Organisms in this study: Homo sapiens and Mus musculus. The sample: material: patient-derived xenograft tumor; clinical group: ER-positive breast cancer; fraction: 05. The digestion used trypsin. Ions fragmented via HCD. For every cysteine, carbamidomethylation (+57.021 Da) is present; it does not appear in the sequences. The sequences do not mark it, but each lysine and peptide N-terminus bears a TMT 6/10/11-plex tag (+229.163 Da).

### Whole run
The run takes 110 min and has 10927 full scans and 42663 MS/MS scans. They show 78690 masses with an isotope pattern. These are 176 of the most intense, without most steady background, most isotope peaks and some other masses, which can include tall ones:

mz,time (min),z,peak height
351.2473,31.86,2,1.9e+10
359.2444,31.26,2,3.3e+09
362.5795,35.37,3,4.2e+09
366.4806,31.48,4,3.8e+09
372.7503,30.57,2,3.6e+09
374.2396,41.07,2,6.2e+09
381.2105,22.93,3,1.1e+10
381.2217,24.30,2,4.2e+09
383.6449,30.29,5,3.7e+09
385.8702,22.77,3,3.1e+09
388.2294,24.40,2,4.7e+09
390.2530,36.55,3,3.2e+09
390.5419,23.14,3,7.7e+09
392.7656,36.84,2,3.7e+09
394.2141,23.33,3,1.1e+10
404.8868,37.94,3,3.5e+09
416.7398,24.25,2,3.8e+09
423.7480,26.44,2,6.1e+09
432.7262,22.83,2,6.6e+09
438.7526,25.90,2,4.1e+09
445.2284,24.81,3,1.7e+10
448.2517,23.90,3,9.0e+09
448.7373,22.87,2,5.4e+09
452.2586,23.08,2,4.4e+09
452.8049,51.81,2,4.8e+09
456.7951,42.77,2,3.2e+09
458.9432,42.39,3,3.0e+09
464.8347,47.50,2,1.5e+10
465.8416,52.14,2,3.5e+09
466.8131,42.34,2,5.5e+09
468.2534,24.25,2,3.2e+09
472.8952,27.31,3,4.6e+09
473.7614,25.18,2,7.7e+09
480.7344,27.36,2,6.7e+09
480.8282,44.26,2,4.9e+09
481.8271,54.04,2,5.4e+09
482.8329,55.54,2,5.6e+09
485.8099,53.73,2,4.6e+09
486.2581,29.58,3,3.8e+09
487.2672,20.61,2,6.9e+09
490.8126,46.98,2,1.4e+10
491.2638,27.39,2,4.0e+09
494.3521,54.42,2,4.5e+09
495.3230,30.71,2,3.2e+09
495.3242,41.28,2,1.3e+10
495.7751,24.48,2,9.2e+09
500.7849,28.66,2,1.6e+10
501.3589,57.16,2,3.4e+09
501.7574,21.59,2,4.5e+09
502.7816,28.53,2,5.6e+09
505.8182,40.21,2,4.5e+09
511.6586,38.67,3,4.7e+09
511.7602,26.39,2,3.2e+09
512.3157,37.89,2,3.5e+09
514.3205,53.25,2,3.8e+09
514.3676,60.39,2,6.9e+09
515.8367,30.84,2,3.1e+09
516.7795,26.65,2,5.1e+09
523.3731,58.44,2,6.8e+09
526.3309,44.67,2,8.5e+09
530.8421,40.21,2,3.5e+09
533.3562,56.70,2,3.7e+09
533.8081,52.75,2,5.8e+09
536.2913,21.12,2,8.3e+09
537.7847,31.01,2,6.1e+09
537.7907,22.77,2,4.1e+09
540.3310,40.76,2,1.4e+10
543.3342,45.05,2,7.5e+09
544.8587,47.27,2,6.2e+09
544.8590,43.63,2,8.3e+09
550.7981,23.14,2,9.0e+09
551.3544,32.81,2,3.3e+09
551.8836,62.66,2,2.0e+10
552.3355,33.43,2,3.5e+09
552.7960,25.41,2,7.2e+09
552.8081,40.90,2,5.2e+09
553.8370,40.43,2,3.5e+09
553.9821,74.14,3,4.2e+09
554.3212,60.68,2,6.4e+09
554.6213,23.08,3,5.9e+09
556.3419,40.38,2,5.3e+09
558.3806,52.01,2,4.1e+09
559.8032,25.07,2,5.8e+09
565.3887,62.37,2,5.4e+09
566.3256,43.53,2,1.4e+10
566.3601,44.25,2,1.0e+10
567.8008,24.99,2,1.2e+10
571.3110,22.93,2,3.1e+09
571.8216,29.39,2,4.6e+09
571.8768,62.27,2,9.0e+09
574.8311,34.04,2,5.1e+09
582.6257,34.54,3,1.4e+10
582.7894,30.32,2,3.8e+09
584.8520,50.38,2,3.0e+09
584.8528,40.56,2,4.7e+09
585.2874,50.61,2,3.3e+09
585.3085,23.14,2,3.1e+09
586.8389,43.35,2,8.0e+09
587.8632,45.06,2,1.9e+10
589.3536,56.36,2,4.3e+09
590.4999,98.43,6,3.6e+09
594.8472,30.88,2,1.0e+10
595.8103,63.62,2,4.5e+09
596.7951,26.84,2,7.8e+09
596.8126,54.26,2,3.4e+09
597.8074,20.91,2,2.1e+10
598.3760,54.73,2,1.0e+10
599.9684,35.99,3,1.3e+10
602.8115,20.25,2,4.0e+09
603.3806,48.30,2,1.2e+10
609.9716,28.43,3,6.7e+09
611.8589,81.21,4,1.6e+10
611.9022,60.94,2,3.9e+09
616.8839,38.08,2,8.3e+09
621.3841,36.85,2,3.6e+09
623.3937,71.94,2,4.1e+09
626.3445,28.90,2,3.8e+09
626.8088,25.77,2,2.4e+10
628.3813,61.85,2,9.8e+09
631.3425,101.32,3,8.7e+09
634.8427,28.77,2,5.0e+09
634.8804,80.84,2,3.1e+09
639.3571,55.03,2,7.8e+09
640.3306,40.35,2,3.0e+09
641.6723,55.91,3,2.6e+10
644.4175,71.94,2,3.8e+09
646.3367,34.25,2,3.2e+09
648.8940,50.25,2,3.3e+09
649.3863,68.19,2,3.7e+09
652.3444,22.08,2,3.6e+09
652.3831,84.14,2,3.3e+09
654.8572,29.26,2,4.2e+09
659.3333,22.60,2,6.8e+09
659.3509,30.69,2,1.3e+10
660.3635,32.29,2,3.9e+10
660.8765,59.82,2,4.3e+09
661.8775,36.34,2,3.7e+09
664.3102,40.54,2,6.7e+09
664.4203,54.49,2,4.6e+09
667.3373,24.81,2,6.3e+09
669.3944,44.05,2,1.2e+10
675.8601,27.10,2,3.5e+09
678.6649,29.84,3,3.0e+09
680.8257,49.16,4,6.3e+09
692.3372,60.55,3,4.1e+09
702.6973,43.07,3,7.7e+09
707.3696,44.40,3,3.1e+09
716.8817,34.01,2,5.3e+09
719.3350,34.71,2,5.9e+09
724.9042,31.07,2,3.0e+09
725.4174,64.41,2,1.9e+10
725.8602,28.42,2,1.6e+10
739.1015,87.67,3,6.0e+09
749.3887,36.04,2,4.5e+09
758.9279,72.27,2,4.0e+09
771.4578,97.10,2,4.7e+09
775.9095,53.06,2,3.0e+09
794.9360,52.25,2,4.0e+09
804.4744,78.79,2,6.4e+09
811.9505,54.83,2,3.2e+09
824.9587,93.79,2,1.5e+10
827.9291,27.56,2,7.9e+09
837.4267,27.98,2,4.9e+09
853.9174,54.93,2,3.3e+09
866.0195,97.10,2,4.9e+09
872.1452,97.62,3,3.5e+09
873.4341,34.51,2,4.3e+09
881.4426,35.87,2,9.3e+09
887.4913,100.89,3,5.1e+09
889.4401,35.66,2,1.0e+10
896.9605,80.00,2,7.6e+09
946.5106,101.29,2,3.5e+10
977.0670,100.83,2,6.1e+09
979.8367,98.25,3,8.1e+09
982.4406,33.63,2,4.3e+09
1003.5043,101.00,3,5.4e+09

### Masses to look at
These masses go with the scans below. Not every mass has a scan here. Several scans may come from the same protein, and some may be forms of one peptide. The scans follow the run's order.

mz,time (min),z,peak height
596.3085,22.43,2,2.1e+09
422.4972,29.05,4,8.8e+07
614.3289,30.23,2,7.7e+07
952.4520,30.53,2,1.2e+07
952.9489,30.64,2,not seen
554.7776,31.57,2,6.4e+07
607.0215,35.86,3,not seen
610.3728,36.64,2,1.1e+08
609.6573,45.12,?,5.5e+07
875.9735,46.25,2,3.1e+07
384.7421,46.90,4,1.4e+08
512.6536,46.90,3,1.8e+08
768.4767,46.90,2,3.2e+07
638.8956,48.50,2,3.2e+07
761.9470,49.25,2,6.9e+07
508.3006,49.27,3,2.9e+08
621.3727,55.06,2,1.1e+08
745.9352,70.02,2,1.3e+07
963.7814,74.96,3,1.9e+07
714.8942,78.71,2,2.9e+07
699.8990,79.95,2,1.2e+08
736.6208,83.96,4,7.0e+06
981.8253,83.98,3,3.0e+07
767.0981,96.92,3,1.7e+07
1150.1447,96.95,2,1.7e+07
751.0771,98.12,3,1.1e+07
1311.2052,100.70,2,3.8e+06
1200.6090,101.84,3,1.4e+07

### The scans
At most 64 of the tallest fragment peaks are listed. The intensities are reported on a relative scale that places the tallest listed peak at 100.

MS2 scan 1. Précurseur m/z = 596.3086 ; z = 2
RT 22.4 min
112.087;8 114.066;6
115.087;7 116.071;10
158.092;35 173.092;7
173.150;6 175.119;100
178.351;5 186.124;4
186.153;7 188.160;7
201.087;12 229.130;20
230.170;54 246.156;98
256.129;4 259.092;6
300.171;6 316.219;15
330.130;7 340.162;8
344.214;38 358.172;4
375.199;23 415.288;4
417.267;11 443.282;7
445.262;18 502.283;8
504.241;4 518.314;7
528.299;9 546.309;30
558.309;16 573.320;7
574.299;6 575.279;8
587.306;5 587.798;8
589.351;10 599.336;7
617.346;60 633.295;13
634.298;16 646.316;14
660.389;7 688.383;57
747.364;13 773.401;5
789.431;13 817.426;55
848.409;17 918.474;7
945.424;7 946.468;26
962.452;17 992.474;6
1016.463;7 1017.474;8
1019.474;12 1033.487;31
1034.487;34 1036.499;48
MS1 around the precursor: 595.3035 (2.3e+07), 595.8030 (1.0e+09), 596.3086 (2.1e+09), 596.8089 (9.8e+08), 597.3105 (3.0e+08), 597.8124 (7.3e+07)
Call: NTTAAEEAR
Confidence: very high
Fragment assignments:
112.087 → Imm-R-NH3
158.092 → y1-NH3
173.092 → TA internal
175.119 → y1
201.087 → AE internal
229.130 → y2-NH3
230.170 → whole tag
246.156 → y2
259.092 → EE internal
316.219 → a1
330.130 → AEE internal
344.214 → b1
358.172 → y3-NH3
375.199 → y3
417.267 → a2
445.262 → b2
504.241 → y4
518.314 → a3
528.299 → b3-H2O
546.309 → b3
575.279 → y5
587.306 → p-H2O++
587.798 → p-NH3++
589.351 → a4
599.336 → b4-H2O
617.346 → b4
646.316 → y6
660.389 → a5
688.383 → b5
747.364 → y7
789.431 → a6
817.426 → b6
848.409 → y8
918.474 → a7
946.468 → b7

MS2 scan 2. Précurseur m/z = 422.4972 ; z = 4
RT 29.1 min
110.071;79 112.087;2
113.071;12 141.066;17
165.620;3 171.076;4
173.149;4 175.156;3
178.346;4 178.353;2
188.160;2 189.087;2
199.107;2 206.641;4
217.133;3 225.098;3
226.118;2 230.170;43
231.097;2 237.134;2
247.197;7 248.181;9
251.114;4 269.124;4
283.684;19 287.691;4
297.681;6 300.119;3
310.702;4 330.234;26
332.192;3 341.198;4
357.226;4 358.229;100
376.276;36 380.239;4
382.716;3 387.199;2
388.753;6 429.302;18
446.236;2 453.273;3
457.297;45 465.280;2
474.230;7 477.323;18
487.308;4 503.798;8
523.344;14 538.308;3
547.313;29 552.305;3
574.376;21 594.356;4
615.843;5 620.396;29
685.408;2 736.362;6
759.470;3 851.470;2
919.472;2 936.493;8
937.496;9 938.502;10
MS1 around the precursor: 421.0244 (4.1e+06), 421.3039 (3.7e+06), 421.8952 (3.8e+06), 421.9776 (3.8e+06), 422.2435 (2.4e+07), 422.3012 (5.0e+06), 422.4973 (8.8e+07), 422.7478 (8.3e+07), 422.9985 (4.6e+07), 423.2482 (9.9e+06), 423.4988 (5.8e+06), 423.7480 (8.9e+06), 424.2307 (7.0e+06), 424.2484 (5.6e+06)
Call: QVHSTERPFK
Confidence: very high
Fragment assignments:
110.071 → Imm-H
112.087 → Imm-R-NH3
171.076 → ST-H2O internal
189.087 → ST internal
225.098 → HS internal
230.170 → whole tag
231.097 → TE internal
237.134 → VH internal
297.681 → b3++
310.702 → y3++
330.234 → a1
332.192 → b4-H2O++
341.198 → b4++
358.229 → b1
376.276 → y1
380.239 → y4-NH3++
382.716 → b5-H2O++
387.199 → TER internal
388.753 → y4++
429.302 → a2
453.273 → y5++
457.297 → b2
474.230 → STER internal
503.798 → y6++
523.344 → y2
538.308 → y7-H2O++
547.313 → y7++
594.356 → b3
615.843 → y8++
620.396 → y3
759.470 → y4-NH3

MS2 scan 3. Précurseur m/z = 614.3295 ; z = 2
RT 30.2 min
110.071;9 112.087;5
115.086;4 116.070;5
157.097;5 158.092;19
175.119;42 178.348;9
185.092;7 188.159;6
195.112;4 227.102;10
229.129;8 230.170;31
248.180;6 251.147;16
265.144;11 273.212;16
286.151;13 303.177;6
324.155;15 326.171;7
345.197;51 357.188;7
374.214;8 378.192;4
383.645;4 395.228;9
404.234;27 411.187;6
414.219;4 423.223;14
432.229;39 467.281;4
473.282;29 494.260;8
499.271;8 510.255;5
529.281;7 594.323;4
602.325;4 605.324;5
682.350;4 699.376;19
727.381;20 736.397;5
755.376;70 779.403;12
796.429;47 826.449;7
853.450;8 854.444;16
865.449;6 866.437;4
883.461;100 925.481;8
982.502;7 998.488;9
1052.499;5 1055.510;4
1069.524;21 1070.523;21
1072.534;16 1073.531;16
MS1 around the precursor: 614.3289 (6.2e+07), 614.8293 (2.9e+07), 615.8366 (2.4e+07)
Call: DSPPEVAGAR
Confidence: very high
Fragment assignments:
112.087 → Imm-R-NH3
157.097 → SP-CO internal
158.092 → y1-NH3
175.119 → y1
185.092 → SP internal
195.112 → PP internal
227.102 → PE internal
229.129 → y2-NH3
230.170 → whole tag
286.151 → y3-NH3
303.177 → y3
324.155 → PPE internal
326.171 → PEV internal
345.197 → b1
357.188 → y4-NH3
374.214 → y4
404.234 → a2
411.187 → SPPE internal
414.219 → b2-H2O
423.223 → PPEV internal
432.229 → b2
473.282 → y5
494.260 → PPEVA internal
529.281 → b3
602.325 → y6
605.324 → p-H2O++
682.350 → y7-NH3
699.376 → y7
727.381 → a5
755.376 → b5
779.403 → y8-NH3
796.429 → y8
826.449 → a6
854.444 → b6
865.449 → y9-H2O
866.437 → y9-NH3
883.461 → y9
925.481 → b7
982.502 → b8

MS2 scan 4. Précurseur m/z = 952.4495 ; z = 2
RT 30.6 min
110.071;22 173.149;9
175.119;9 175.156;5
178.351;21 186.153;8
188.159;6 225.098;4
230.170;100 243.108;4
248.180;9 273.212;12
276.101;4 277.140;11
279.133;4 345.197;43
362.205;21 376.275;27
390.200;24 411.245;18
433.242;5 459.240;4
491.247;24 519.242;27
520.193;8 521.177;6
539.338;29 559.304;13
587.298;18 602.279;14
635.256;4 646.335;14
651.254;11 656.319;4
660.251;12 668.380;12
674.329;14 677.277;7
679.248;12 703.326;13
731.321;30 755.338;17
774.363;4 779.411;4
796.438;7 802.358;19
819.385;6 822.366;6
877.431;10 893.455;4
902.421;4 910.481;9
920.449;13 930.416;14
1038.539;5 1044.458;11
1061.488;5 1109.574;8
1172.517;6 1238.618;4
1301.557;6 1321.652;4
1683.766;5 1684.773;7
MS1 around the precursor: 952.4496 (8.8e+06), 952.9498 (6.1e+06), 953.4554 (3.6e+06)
Call: CEM(ox)EAQNQEYK
Confidence: very high
Fragment assignments:
230.170 → whole tag
362.205 → a1
376.275 → y1
390.200 → b1
491.247 → a2
519.242 → b2
539.338 → y2
602.279 → b3-CH4SO
668.380 → y3
731.321 → b4-CH4SO
779.411 → y4-NH3
796.438 → y4
802.358 → b5-CH4SO
893.455 → y5-NH3
910.481 → y5
920.449 → p-CH4SO++
930.416 → b6-CH4SO
1038.539 → y6
1044.458 → b7-CH4SO
1109.574 → y7
1172.517 → b8-CH4SO
1238.618 → y8
1301.557 → b9-CH4SO
1321.652 → y9-CH4SO

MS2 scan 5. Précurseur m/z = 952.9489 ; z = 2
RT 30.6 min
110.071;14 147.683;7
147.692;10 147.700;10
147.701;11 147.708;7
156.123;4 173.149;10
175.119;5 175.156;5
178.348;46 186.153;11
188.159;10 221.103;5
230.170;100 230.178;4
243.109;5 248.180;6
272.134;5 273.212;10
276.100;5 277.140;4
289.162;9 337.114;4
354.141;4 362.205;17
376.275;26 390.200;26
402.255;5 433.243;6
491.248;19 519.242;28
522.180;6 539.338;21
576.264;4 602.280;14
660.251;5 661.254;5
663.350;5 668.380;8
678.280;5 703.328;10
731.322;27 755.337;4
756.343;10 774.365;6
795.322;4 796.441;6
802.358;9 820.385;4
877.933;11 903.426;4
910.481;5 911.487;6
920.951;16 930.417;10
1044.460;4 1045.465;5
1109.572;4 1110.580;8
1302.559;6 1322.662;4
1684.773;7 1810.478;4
Call: CEM(ox)EAQNQEYK at M+1
Confidence: very high
Fragment assignments:
230.170 → whole tag
362.205 → a1
376.275 → y1
390.200 → b1
491.248 → a2
519.242 → b2
539.338 → y2
602.280 → b3-CH4SO
668.380 → y3
731.322 → b4-CH4SO
795.322 → b4
796.441 → y4
802.358 → b5-CH4SO
910.481 → y5
911.487 → y5 iso1
930.417 → b6-CH4SO
1044.460 → b7-CH4SO
1045.465 → b7-CH4SO iso1
1109.572 → y7
1110.580 → y7 iso1

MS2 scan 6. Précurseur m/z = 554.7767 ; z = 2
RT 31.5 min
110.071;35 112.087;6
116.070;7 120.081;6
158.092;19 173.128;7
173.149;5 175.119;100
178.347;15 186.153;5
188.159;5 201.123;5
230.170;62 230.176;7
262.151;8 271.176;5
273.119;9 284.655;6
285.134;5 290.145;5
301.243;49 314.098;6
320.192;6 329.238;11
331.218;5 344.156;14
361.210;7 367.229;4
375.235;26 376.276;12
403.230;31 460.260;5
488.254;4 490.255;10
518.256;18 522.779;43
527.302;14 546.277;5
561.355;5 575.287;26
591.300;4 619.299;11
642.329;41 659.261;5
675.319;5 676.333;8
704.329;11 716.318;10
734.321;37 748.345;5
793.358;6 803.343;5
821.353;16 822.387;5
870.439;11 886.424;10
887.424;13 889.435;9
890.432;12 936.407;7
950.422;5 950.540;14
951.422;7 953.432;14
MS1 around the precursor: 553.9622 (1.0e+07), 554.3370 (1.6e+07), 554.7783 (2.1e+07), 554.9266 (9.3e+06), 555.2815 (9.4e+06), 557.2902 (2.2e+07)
Call: MEEDSIR
Confidence: very high
Fragment assignments:
112.087 → Imm-R-NH3
158.092 → y1-NH3
175.119 → y1
230.170 → whole tag
271.176 → y2-NH3
361.210 → b1
375.235 → y3
490.255 → b2
591.300 → a3
619.299 → b3
734.321 → b4
748.345 → y6
793.358 → a5
803.343 → b5-H2O
821.353 → b5

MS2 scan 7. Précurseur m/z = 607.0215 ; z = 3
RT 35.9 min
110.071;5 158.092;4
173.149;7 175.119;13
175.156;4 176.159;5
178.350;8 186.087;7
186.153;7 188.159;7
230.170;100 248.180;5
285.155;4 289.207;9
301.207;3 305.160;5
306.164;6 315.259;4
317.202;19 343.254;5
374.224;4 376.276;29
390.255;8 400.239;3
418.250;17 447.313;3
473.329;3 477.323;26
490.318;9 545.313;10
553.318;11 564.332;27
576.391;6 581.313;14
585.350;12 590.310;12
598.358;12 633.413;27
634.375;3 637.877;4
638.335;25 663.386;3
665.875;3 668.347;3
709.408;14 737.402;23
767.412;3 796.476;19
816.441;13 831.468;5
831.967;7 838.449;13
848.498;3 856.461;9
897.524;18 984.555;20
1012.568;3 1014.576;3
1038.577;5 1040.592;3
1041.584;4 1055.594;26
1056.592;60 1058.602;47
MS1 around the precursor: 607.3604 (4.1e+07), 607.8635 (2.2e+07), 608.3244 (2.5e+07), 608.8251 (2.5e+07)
Call: LSDTKPNDNK
Confidence: high
Fragment assignments:
230.170 → whole tag
315.259 → a1
343.254 → b1
376.276 → y1
490.318 → y2
545.313 → b3
637.877 → y7++
816.441 → y5
Probable second peptide in the scan: STYGVTK (2+), giving b2 418.250, y2 477.323, y3 576.391, b3 581.313, y4 633.413, b4 638.335, b5 737.402, y5 796.476, b6 838.449, y6 897.524

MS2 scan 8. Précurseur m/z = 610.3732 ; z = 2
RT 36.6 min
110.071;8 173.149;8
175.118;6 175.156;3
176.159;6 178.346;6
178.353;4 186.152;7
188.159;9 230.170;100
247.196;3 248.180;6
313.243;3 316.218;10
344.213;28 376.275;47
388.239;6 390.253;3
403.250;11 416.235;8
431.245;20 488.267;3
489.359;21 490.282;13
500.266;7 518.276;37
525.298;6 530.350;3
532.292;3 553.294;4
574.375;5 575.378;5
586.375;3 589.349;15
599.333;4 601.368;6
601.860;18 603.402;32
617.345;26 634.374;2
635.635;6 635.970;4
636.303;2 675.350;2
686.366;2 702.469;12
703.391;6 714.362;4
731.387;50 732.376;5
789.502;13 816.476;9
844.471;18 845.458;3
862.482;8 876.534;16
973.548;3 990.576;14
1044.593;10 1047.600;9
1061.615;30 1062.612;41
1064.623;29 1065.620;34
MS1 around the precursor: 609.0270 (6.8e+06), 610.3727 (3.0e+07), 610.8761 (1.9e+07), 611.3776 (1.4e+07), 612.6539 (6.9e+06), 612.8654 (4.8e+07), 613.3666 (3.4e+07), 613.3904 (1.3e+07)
Call: NSSVNLK
Confidence: very high
Fragment assignments:
230.170 → whole tag
316.218 → a1
344.213 → b1
376.275 → y1
403.250 → a2
431.245 → b2
489.359 → y2
490.282 → a3
500.266 → b3-H2O
518.276 → b3
586.375 → y3-NH3
589.349 → a4
599.333 → b4-H2O
601.368 → p-H2O++
601.860 → p-NH3++
603.402 → y3
617.345 → b4
702.469 → y4
703.391 → a5
714.362 → b5-NH3
731.387 → b5
789.502 → y5
816.476 → a6
844.471 → b6
876.534 → y6

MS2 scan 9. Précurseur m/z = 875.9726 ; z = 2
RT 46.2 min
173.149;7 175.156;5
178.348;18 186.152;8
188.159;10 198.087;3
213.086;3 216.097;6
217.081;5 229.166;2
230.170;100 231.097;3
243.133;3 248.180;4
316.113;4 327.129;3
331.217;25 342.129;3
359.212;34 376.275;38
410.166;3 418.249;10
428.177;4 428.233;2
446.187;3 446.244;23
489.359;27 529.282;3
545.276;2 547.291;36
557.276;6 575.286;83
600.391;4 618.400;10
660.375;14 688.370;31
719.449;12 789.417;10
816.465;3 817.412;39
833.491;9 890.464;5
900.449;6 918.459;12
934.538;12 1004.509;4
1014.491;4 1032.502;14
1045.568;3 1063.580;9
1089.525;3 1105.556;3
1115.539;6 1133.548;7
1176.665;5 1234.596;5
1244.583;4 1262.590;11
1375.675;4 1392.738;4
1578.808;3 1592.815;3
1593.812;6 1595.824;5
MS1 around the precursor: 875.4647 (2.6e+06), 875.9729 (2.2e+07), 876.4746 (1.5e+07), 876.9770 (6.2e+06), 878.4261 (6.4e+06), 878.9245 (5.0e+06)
Call: ESEIETNTELK
Confidence: very high
Fragment assignments:
198.087 → TN-H2O internal
213.086 → ET-H2O internal
216.097 → TN internal
217.081 → SE internal
230.170 → whole tag
231.097 → ET internal
243.133 → EI internal
331.217 → a1
359.212 → b1
376.275 → y1
418.249 → a2
428.233 → b2-H2O
446.187 → ETNT internal
446.244 → b2
489.359 → y2
547.291 → a3
557.276 → b3-H2O
575.286 → b3
600.391 → y3-H2O
618.400 → y3
660.375 → a4
688.370 → b4
719.449 → y4
789.417 → a5
816.465 → y5-NH3
817.412 → b5
833.491 → y5
890.464 → a6
900.449 → b6-H2O
918.459 → b6
934.538 → y6
1004.509 → a7
1014.491 → b7-H2O
1032.502 → b7
1045.568 → y7-H2O
1063.580 → y7
1105.556 → a8
1115.539 → b8-H2O
1133.548 → b8
1176.665 → y8
1234.596 → a9
1244.583 → b9-H2O
1262.590 → b9
1375.675 → b10
1392.738 → y10

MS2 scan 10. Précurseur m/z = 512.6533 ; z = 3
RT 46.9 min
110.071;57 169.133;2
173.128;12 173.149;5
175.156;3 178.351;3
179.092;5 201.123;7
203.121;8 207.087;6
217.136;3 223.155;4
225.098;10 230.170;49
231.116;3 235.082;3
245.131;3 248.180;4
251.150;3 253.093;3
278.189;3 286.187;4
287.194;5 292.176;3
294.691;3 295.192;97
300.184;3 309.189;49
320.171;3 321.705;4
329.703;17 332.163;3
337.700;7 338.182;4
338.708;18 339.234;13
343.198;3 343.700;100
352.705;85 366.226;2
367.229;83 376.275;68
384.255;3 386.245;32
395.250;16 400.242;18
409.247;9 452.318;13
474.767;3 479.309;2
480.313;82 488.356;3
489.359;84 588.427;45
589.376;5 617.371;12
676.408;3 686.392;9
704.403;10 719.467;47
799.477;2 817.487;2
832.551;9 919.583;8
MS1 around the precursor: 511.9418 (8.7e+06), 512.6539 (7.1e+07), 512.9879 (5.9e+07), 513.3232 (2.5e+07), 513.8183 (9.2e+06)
Call: HLHSIMVLK
Confidence: very high
Fragment assignments:
110.071 → Imm-H
173.128 → SI-CO internal
201.123 → SI internal
203.121 → MV-CO internal
207.087 → HS-H2O internal
217.136 → IM-CO internal
223.155 → LH-CO internal
225.098 → HS internal
230.170 → whole tag
231.116 → MV internal
245.131 → IM internal
251.150 → LH internal
300.184 → b3-H2O++
309.189 → b3++
320.171 → LHS-H2O internal
332.163 → SIM internal
338.182 → LHS internal
339.234 → a1
343.700 → b4-H2O++
352.705 → b4++
367.229 → b1
376.275 → y1
400.242 → b5-H2O++
409.247 → b5++
452.318 → a2
474.767 → b6++
480.313 → b2
489.359 → y2
588.427 → y3
589.376 → a3
617.371 → b3
676.408 → a4
686.392 → b4-H2O
704.403 → b4
719.467 → y4
799.477 → b5-H2O
817.487 → b5
832.551 → y5
919.583 → y6

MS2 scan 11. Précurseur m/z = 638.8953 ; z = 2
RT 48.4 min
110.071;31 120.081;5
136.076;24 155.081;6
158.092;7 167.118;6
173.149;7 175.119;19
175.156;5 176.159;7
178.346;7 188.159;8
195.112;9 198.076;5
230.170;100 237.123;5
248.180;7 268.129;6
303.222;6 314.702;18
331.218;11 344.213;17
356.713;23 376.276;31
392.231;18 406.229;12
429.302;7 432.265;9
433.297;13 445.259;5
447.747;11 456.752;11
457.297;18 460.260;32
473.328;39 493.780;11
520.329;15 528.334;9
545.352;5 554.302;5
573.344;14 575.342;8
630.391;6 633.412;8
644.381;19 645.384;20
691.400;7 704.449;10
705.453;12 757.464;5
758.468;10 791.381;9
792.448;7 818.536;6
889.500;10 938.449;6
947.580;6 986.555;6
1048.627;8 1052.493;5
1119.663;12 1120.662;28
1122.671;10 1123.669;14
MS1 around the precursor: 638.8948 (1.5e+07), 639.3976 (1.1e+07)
Call: TEIALSGK
Confidence: very high
Fragment assignments:
230.170 → whole tag
303.222 → a1
331.218 → b1
344.213 → y5-NH3++
376.276 → y1
432.265 → a2
433.297 → y2
460.260 → b2
520.329 → y3
545.352 → a3
573.344 → b3
633.412 → y4
644.381 → b4
704.449 → y5
757.464 → b5

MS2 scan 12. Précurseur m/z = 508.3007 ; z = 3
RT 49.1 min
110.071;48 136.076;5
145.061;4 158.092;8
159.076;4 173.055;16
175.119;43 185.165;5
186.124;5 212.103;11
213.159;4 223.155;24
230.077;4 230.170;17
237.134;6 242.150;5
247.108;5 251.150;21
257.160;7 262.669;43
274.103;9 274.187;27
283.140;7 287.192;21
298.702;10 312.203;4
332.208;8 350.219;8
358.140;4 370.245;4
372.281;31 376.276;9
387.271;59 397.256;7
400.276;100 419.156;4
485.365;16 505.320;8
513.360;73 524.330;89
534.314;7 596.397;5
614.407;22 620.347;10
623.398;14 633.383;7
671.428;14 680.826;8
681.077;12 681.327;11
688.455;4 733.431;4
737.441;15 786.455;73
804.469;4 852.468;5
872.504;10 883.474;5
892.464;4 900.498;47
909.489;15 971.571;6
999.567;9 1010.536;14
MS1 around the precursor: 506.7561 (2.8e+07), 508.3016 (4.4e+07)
Call: GLITGDNVHIVR
Confidence: very high
Fragment assignments:
110.071 → Imm-H
145.061 → GD-CO internal
158.092 → y1-NH3
159.076 → TG internal
173.055 → GD internal
175.119 → y1
185.165 → IV-CO internal
213.159 → IV internal
223.155 → HI-CO internal
230.077 → DN internal
230.170 → whole tag
237.134 → VH internal
251.150 → HI internal
257.160 → y2-NH3
262.669 → y4++
274.103 → TGD internal
274.187 → y2
287.192 → b1
312.203 → y5++
350.219 → VHI internal
370.245 → y3-NH3
372.281 → a2
387.271 → y3
400.276 → b2
485.365 → a3
513.360 → b3
524.330 → y4
596.397 → b4-H2O
614.407 → b4
623.398 → y5
671.428 → b5
737.441 → y6
786.455 → b6
852.468 → y7
872.504 → a7
883.474 → b7-NH3
892.464 → y8-NH3
900.498 → b7
909.489 → y8
971.571 → a8
999.567 → b8
1010.536 → y9

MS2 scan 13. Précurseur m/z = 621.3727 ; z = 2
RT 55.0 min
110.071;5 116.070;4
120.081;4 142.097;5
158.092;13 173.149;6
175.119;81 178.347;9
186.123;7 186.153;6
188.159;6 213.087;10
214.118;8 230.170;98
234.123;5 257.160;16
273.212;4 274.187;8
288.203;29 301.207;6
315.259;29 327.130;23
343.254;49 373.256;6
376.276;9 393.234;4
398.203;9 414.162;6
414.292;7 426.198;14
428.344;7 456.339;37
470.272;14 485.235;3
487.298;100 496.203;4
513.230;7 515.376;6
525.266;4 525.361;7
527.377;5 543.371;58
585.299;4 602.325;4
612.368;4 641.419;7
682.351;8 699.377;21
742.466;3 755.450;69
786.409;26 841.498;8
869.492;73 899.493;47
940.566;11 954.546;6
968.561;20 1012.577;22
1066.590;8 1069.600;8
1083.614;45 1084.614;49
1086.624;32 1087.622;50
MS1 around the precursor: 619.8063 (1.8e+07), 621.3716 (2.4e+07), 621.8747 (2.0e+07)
Call: LLSPDNVVR
Confidence: very high
Fragment assignments:
158.092 → y1-NH3
175.119 → y1
186.123 → NV-CO internal
213.087 → PD internal
214.118 → NV internal
230.170 → whole tag
257.160 → y2-NH3
274.187 → y2
315.259 → a1
327.130 → PDN internal
343.254 → b1
373.256 → y3
414.162 → SPDN internal
426.198 → PDNV internal
428.344 → a2
456.339 → b2
470.272 → y4-NH3
487.298 → y4
515.376 → a3
525.266 → PDNVV internal
525.361 → b3-H2O
543.371 → b3
585.299 → y5-NH3
602.325 → y5
612.368 → p-H2O++
682.351 → y6-NH3
699.377 → y6
755.450 → b5
786.409 → y7
841.498 → a6
869.492 → b6
899.493 → y8
940.566 → a7
968.561 → b7

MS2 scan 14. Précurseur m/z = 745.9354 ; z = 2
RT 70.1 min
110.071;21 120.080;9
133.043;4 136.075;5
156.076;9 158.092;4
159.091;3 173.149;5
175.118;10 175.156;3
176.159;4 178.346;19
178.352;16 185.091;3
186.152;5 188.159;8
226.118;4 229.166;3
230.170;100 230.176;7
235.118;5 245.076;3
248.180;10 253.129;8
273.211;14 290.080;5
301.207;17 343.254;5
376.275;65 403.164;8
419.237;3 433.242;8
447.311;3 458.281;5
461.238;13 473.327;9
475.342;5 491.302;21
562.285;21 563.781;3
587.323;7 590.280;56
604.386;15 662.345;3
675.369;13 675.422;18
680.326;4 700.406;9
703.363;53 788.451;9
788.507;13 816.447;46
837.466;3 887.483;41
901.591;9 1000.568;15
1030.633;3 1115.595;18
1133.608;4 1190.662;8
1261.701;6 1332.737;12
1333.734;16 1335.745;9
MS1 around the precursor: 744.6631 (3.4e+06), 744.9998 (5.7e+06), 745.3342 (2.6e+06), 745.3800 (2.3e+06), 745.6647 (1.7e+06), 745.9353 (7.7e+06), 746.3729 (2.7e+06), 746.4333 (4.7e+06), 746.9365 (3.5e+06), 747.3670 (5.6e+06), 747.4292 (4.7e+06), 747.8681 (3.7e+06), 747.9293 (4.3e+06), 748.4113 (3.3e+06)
Call: ACELLAIDK
Confidence: very high
Fragment assignments:
133.043 → Imm-C(cam)
230.170 → whole tag
273.211 → a1
290.080 → CE internal
301.207 → b1
376.275 → y1
403.164 → CEL internal
433.242 → a2
461.238 → b2
491.302 → y2
562.285 → a3
587.323 → y8-NH3++
590.280 → b3
604.386 → y3
675.369 → a4
675.422 → y4
703.363 → b4
788.451 → a5
788.507 → y5
816.447 → b5
887.483 → b6
901.591 → y6
1000.568 → b7
1030.633 → y7
1115.595 → b8
1190.662 → y8

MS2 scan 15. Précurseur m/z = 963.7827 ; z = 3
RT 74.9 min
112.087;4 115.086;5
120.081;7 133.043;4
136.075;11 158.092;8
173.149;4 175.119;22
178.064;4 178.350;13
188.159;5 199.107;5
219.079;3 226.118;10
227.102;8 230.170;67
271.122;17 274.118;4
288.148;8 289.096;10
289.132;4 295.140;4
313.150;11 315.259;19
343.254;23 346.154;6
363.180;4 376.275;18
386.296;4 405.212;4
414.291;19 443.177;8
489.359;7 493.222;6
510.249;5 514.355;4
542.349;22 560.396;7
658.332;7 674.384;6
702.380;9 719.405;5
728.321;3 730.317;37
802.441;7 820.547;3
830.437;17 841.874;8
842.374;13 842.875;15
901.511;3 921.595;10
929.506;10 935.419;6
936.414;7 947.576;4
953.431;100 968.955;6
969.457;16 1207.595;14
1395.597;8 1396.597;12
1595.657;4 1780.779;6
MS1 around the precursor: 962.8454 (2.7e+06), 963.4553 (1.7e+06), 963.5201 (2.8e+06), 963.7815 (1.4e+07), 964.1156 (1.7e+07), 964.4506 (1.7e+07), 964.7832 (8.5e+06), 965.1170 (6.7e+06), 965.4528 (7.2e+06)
Call: LAQCQVYDMRPETDPQSMFGMR
Confidence: very high
Fragment assignments:
112.087 → Imm-R-NH3
120.081 → Imm-F
133.043 → Imm-C(cam)
136.075 → Imm-Y
158.092 → y1-NH3
175.119 → y1
199.107 → PE-CO internal
219.079 → SM internal
226.118 → PQ internal
227.102 → PE internal
230.170 → whole tag
288.148 → y2-H2O
289.096 → QC internal
289.132 → y2-NH3
295.140 → PQS-H2O internal
313.150 → PQS internal
315.259 → a1
343.254 → b1
346.154 → y3-NH3
363.180 → y3
386.296 → a2
414.291 → b2
443.177 → PETD internal
493.222 → y4-NH3
510.249 → y4
514.355 → a3
542.349 → b3
674.384 → a4
702.380 → b4
728.321 → y6
802.441 → a5
830.437 → b5
841.874 → y14++
842.374 → y14++ iso1
842.875 → y14++ iso2
901.511 → a6
929.506 → b6
935.419 → y8-H2O
936.414 → y8-NH3
953.431 → y8
968.955 → b14++
1207.595 → b8
1395.597 → y12
1396.597 → y12 iso1

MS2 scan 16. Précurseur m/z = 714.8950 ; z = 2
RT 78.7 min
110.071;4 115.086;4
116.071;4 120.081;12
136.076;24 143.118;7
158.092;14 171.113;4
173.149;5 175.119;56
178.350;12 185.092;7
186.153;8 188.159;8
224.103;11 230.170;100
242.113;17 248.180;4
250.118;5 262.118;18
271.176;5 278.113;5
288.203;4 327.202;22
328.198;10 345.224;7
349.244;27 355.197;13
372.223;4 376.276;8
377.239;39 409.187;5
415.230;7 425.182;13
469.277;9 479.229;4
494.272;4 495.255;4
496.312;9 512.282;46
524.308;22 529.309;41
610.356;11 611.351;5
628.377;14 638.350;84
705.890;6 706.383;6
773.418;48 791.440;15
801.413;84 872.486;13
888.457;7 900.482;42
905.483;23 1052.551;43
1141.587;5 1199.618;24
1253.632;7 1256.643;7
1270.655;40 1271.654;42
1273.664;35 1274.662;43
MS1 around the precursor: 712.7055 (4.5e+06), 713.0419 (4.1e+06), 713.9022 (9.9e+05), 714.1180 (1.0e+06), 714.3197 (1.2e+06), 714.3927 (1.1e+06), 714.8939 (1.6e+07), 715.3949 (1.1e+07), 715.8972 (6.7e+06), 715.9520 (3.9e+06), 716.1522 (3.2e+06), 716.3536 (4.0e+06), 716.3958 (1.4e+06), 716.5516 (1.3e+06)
Call: FFNYVPSGIR
Confidence: very high
Fragment assignments:
120.081 → Imm-F
136.076 → Imm-Y
143.118 → GI-CO internal
158.092 → y1-NH3
171.113 → GI internal
175.119 → y1
185.092 → PS internal
224.103 → PSG-H2O internal
230.170 → whole tag
242.113 → PSG internal
250.118 → NY-CO internal
262.118 → FN internal
271.176 → y2-NH3
278.113 → NY internal
288.203 → y2
328.198 → y3-NH3
345.224 → y3
349.244 → a1
355.197 → PSGI internal
377.239 → b1
415.230 → y4-NH3
425.182 → FNY internal
496.312 → a2
512.282 → y5-NH3
524.308 → b2
529.309 → y5
610.356 → a3
611.351 → y6-NH3
628.377 → y6
638.350 → b3
705.890 → p-H2O++
706.383 → p-NH3++
773.418 → a4
791.440 → y7
801.413 → b4
872.486 → a5
888.457 → y8-NH3
900.482 → b5
905.483 → y8
1052.551 → y9
1141.587 → b8

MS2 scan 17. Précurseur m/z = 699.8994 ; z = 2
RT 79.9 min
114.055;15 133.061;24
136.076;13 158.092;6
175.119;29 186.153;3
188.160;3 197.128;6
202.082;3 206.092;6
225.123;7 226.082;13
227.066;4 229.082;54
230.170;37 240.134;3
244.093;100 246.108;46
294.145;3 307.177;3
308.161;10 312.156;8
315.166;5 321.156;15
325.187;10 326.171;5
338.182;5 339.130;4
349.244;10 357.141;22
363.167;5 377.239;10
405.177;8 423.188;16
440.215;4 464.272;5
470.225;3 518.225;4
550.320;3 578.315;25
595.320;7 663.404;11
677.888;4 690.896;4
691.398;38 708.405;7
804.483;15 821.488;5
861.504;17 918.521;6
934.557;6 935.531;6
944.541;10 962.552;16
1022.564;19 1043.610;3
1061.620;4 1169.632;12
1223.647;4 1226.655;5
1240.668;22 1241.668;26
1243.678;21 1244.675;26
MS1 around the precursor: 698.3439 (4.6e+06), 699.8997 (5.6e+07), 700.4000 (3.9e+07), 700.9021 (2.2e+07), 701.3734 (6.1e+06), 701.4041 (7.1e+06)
Call: FSNLLGTVYR
Confidence: very high
Fragment assignments:
136.076 → Imm-Y
158.092 → y1-NH3
175.119 → y1
230.170 → whole tag
315.166 → SNL internal
321.156 → y2-NH3
338.182 → y2
349.244 → a1
377.239 → b1
464.272 → b2
550.320 → a3
578.315 → b3
595.320 → y5
663.404 → a4
690.896 → p-H2O++
691.398 → b4
708.405 → y6
804.483 → b5
821.488 → y7
861.504 → b6
934.557 → a7
935.531 → y8
944.541 → b7-H2O
962.552 → b7
1022.564 → y9
1043.610 → b8-H2O
1061.620 → b8

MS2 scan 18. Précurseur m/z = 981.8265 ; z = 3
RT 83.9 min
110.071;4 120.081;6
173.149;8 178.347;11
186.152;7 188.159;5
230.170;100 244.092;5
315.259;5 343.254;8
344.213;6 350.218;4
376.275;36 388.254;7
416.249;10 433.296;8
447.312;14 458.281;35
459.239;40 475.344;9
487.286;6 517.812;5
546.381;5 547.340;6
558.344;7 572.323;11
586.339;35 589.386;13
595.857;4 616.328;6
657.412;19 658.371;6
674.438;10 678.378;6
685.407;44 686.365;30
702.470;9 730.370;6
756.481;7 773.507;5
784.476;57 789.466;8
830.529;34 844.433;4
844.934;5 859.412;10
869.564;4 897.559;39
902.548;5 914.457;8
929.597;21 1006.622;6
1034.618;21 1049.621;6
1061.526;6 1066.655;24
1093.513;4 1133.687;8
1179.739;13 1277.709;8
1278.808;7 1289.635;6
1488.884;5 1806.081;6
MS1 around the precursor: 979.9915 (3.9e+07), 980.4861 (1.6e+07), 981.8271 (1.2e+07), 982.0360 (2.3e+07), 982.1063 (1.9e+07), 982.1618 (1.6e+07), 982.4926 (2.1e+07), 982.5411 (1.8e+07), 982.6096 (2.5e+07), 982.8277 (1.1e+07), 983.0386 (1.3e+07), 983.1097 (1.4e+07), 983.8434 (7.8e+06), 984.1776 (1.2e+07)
Call: WAENEFSLRPIDSNTFEMNGK
Confidence: high
Fragment assignments:
120.081 → Imm-F
230.170 → whole tag
376.275 → y1
388.254 → a1
416.249 → b1
433.296 → y2
487.286 → b2
547.340 → y3
616.328 → b3
678.378 → y4
730.370 → b4
844.433 → b12++
844.934 → b12++ iso1
859.412 → b5
1093.513 → b7

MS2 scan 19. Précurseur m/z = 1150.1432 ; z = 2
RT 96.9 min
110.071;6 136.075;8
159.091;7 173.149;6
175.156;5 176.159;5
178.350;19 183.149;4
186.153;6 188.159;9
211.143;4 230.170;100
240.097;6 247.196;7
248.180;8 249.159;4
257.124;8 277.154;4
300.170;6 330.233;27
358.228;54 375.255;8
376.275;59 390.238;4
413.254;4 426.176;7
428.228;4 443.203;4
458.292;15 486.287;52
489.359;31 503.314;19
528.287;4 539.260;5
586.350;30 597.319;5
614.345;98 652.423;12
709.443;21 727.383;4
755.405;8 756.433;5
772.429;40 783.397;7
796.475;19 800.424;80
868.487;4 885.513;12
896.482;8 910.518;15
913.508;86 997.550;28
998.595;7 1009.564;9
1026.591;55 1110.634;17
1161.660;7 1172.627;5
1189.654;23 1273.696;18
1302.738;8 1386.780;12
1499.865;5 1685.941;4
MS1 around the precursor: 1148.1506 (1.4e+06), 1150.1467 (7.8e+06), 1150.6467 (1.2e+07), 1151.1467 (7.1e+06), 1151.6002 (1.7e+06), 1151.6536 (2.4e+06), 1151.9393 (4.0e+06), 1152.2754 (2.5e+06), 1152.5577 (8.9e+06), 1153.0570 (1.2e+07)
Call: QQQWLLYLSNSGYLK
Confidence: very high
Fragment assignments:
136.075 → Imm-Y
159.091 → Imm-W
230.170 → whole tag
249.159 → LY-CO internal
257.124 → QQ internal
277.154 → LY internal
300.170 → WL internal
330.233 → a1
358.228 → b1
376.275 → y1
390.238 → LLY internal
413.254 → WLL internal
428.228 → QWL internal
443.203 → QQW internal
458.292 → a2
486.287 → b2
489.359 → y2
586.350 → a3
597.319 → b3-NH3
614.345 → b3
652.423 → y3
709.443 → y4
772.429 → a4
783.397 → b4-NH3
796.475 → y5
800.424 → b4
885.513 → a5
896.482 → b5-NH3
910.518 → y6
913.508 → b5
997.550 → y7
998.595 → a6
1009.564 → b6-NH3
1026.591 → b6
1110.634 → y8
1161.660 → a7
1172.627 → b7-NH3
1189.654 → b7
1273.696 → y9
1302.738 → b8
1386.780 → y10
1499.865 → y11
1685.941 → y12

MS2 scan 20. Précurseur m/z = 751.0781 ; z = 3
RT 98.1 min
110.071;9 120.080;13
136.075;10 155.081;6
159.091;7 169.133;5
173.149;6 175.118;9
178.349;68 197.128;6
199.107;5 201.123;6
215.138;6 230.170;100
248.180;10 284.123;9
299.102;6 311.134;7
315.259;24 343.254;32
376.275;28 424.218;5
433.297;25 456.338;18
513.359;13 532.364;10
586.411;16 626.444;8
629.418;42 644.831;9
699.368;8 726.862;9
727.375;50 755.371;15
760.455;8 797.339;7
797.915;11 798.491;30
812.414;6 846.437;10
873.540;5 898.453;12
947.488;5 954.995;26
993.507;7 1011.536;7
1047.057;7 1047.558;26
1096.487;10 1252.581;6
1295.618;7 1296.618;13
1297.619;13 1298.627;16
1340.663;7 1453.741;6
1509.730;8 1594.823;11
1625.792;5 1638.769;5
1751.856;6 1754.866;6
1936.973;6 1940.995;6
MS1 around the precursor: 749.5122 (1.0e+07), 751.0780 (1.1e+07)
Call: no reliable match

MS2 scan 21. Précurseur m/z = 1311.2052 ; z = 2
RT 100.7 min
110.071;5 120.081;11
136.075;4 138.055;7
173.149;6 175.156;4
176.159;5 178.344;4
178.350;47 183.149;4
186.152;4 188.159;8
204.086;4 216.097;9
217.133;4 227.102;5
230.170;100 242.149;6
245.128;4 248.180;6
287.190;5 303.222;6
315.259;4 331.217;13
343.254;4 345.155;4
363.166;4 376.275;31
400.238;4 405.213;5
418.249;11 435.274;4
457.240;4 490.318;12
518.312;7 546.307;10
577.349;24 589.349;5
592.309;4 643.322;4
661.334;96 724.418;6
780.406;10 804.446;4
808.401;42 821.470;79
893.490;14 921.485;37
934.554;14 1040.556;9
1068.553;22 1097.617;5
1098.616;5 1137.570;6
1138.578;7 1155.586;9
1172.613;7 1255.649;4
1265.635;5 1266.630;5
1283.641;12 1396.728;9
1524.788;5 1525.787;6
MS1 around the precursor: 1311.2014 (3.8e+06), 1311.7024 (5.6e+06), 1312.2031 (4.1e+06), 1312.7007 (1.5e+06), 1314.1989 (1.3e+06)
Call: TSQDFLFSQLQYLPFSNK
Confidence: very high
Fragment assignments:
120.081 → Imm-F
136.075 → Imm-Y
216.097 → SQ internal
217.133 → PF-CO internal
230.170 → whole tag
242.149 → QL internal
245.128 → PF internal
303.222 → a1
331.217 → b1
345.155 → FSQ-H2O internal
363.166 → FSQ internal
376.275 → y1
400.238 → b2-H2O
405.213 → LQY internal
418.249 → b2
457.240 → SQLQ internal
490.318 → y2
518.312 → a3
546.307 → b3
577.349 → y3
643.322 → b4-H2O
661.334 → b4
724.418 → y4
780.406 → a5
804.446 → y5-NH3
808.401 → b5
821.470 → y5
893.490 → a6
921.485 → b6
934.554 → y6
1040.556 → a7
1068.553 → b7
1097.617 → y7
1098.616 → y7 iso1
1137.570 → b8-H2O
1138.578 → b8-H2O iso1
1155.586 → b8
1255.649 → a9
1265.635 → b9-H2O
1266.630 → b9-H2O iso1
1283.641 → b9
1396.728 → b10
1524.788 → b11
1525.787 → b11 iso1

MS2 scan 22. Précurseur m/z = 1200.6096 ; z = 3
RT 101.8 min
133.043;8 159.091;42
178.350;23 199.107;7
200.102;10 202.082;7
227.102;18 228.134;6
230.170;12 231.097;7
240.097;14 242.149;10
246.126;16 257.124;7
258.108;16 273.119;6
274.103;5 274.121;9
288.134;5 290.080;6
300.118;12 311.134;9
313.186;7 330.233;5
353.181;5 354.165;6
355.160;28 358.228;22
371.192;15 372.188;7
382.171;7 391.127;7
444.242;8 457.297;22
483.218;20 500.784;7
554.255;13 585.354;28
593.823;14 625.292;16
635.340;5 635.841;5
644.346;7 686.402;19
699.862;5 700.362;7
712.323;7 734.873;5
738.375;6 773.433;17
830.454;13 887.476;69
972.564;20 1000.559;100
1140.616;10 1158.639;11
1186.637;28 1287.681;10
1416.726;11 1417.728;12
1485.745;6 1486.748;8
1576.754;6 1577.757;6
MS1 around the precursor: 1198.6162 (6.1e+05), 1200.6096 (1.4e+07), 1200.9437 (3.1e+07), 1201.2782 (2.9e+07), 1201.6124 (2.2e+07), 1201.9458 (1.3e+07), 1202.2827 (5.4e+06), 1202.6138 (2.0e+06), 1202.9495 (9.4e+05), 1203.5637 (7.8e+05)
Call: QVQTSGGLWTECIAQLSPEQQAAIQELLNSA
Confidence: high
Fragment assignments:
133.043 → Imm-C(cam)
159.091 → Imm-W
199.107 → PE-CO internal
200.102 → AQ internal
202.082 → NS internal
227.102 → PE internal
228.134 → VQ internal
230.170 → whole tag
231.097 → TE internal
240.097 → EQ-H2O internal
242.149 → QL internal
246.126 → CI-CO internal
257.124 → QQ internal
258.108 → EQ internal
273.119 → y3-H2O
274.103 → y3-NH3
274.121 → CI internal
288.134 → WT internal
290.080 → EC internal
313.186 → IAQ internal
330.233 → a1
353.181 → IQE-H2O internal
355.160 → PEQ internal
358.228 → b1
371.192 → IQE internal
391.127 → TEC internal
457.297 → b2
483.218 → PEQQ internal
554.255 → PEQQA internal
585.354 → b3
625.292 → PEQQAA internal
686.402 → b4
773.433 → b5
830.454 → b6
887.476 → b7
972.564 → a8
1000.559 → b8
1158.639 → a9
1186.637 → b9
1287.681 → b10
1416.726 → b11
1417.728 → b11 iso1
1576.754 → b12
1577.757 → b12 iso1

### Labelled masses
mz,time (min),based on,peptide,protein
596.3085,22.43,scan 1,NTTAAEEAR,Ipo5
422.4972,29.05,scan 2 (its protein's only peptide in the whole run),QVHSTERPFK,MAZ (rests on one peptide)
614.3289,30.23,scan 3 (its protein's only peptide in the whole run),DSPPEVAGAR,RARS2 (rests on one peptide)
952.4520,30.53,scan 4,CEM(ox)EAQNQEYK,"KRT15 (or a close relative), a contaminant"
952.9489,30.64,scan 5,CEM(ox)EAQNQEYK at M+1,"KRT15 (or a close relative), a contaminant"
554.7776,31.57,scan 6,MEEDSIR,ETV6
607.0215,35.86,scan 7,LSDTKPNDNK,NIPBL
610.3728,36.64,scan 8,NSSVNLK,NIPBL
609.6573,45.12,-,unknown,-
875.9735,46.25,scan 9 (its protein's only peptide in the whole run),ESEIETNTELK,ZNF318 (rests on one peptide)
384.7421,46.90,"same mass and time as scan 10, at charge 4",HLHSIMVLK,Ipo5
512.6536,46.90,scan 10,HLHSIMVLK,Ipo5
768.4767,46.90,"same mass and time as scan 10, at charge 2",HLHSIMVLK,Ipo5
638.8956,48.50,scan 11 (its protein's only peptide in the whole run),TEIALSGK,C9orf72 (rests on one peptide)
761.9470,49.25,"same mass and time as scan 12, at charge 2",GLITGDNVHIVR,Tpsab1
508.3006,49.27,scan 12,GLITGDNVHIVR,Tpsab1
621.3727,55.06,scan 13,LLSPDNVVR,Ipo5
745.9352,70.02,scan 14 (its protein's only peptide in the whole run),ACELLAIDK,Dffa (rests on one peptide)
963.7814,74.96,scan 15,LAQCQVYDMRPETDPQSMFGMR,NUP205
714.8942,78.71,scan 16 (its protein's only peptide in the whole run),FFNYVPSGIR,UTP4 (rests on one peptide)
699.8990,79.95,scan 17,FSNLLGTVYR,PWP2
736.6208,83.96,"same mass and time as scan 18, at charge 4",WAENEFSLRPIDSNTFEMNGK,ETV6
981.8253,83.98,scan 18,WAENEFSLRPIDSNTFEMNGK,ETV6
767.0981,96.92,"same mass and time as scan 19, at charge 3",QQQWLLYLSNSGYLK,NUP205
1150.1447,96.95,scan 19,QQQWLLYLSNSGYLK,NUP205
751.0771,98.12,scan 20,unknown,-
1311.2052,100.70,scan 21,TSQDFLFSQLQYLPFSNK,NUP205
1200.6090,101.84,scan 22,QVQTSGGLWTECIAQLSPEQQAAIQELLNSA,Ipo5

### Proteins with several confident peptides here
- Scans 1, 10, 13 and 22: 4 peptides of Importin-5 (Ipo5, Q8BKC5, Mus musculus). These scans cover residues 18-26, 51-59, 488-496 and 1067-1097 of its 1097 residues.
- Scans 6 and 18: 2 peptides of Transcription factor ETV6 (ETV6, P41212). These scans cover residues 43-49 and 72-92 of its 452 residues.
- Scans 7 and 8: 2 peptides of Nipped-B-like protein (NIPBL, Q6KC79). These scans cover residues 678-687 and 2224-2230 of its 2804 residues.
- Scans 15, 19 and 21: 3 peptides of Nuclear pore complex protein Nup205 (NUP205, Q92621). These scans cover residues 1086-1103, 1509-1523 and 1582-1603 of its 2012 residues.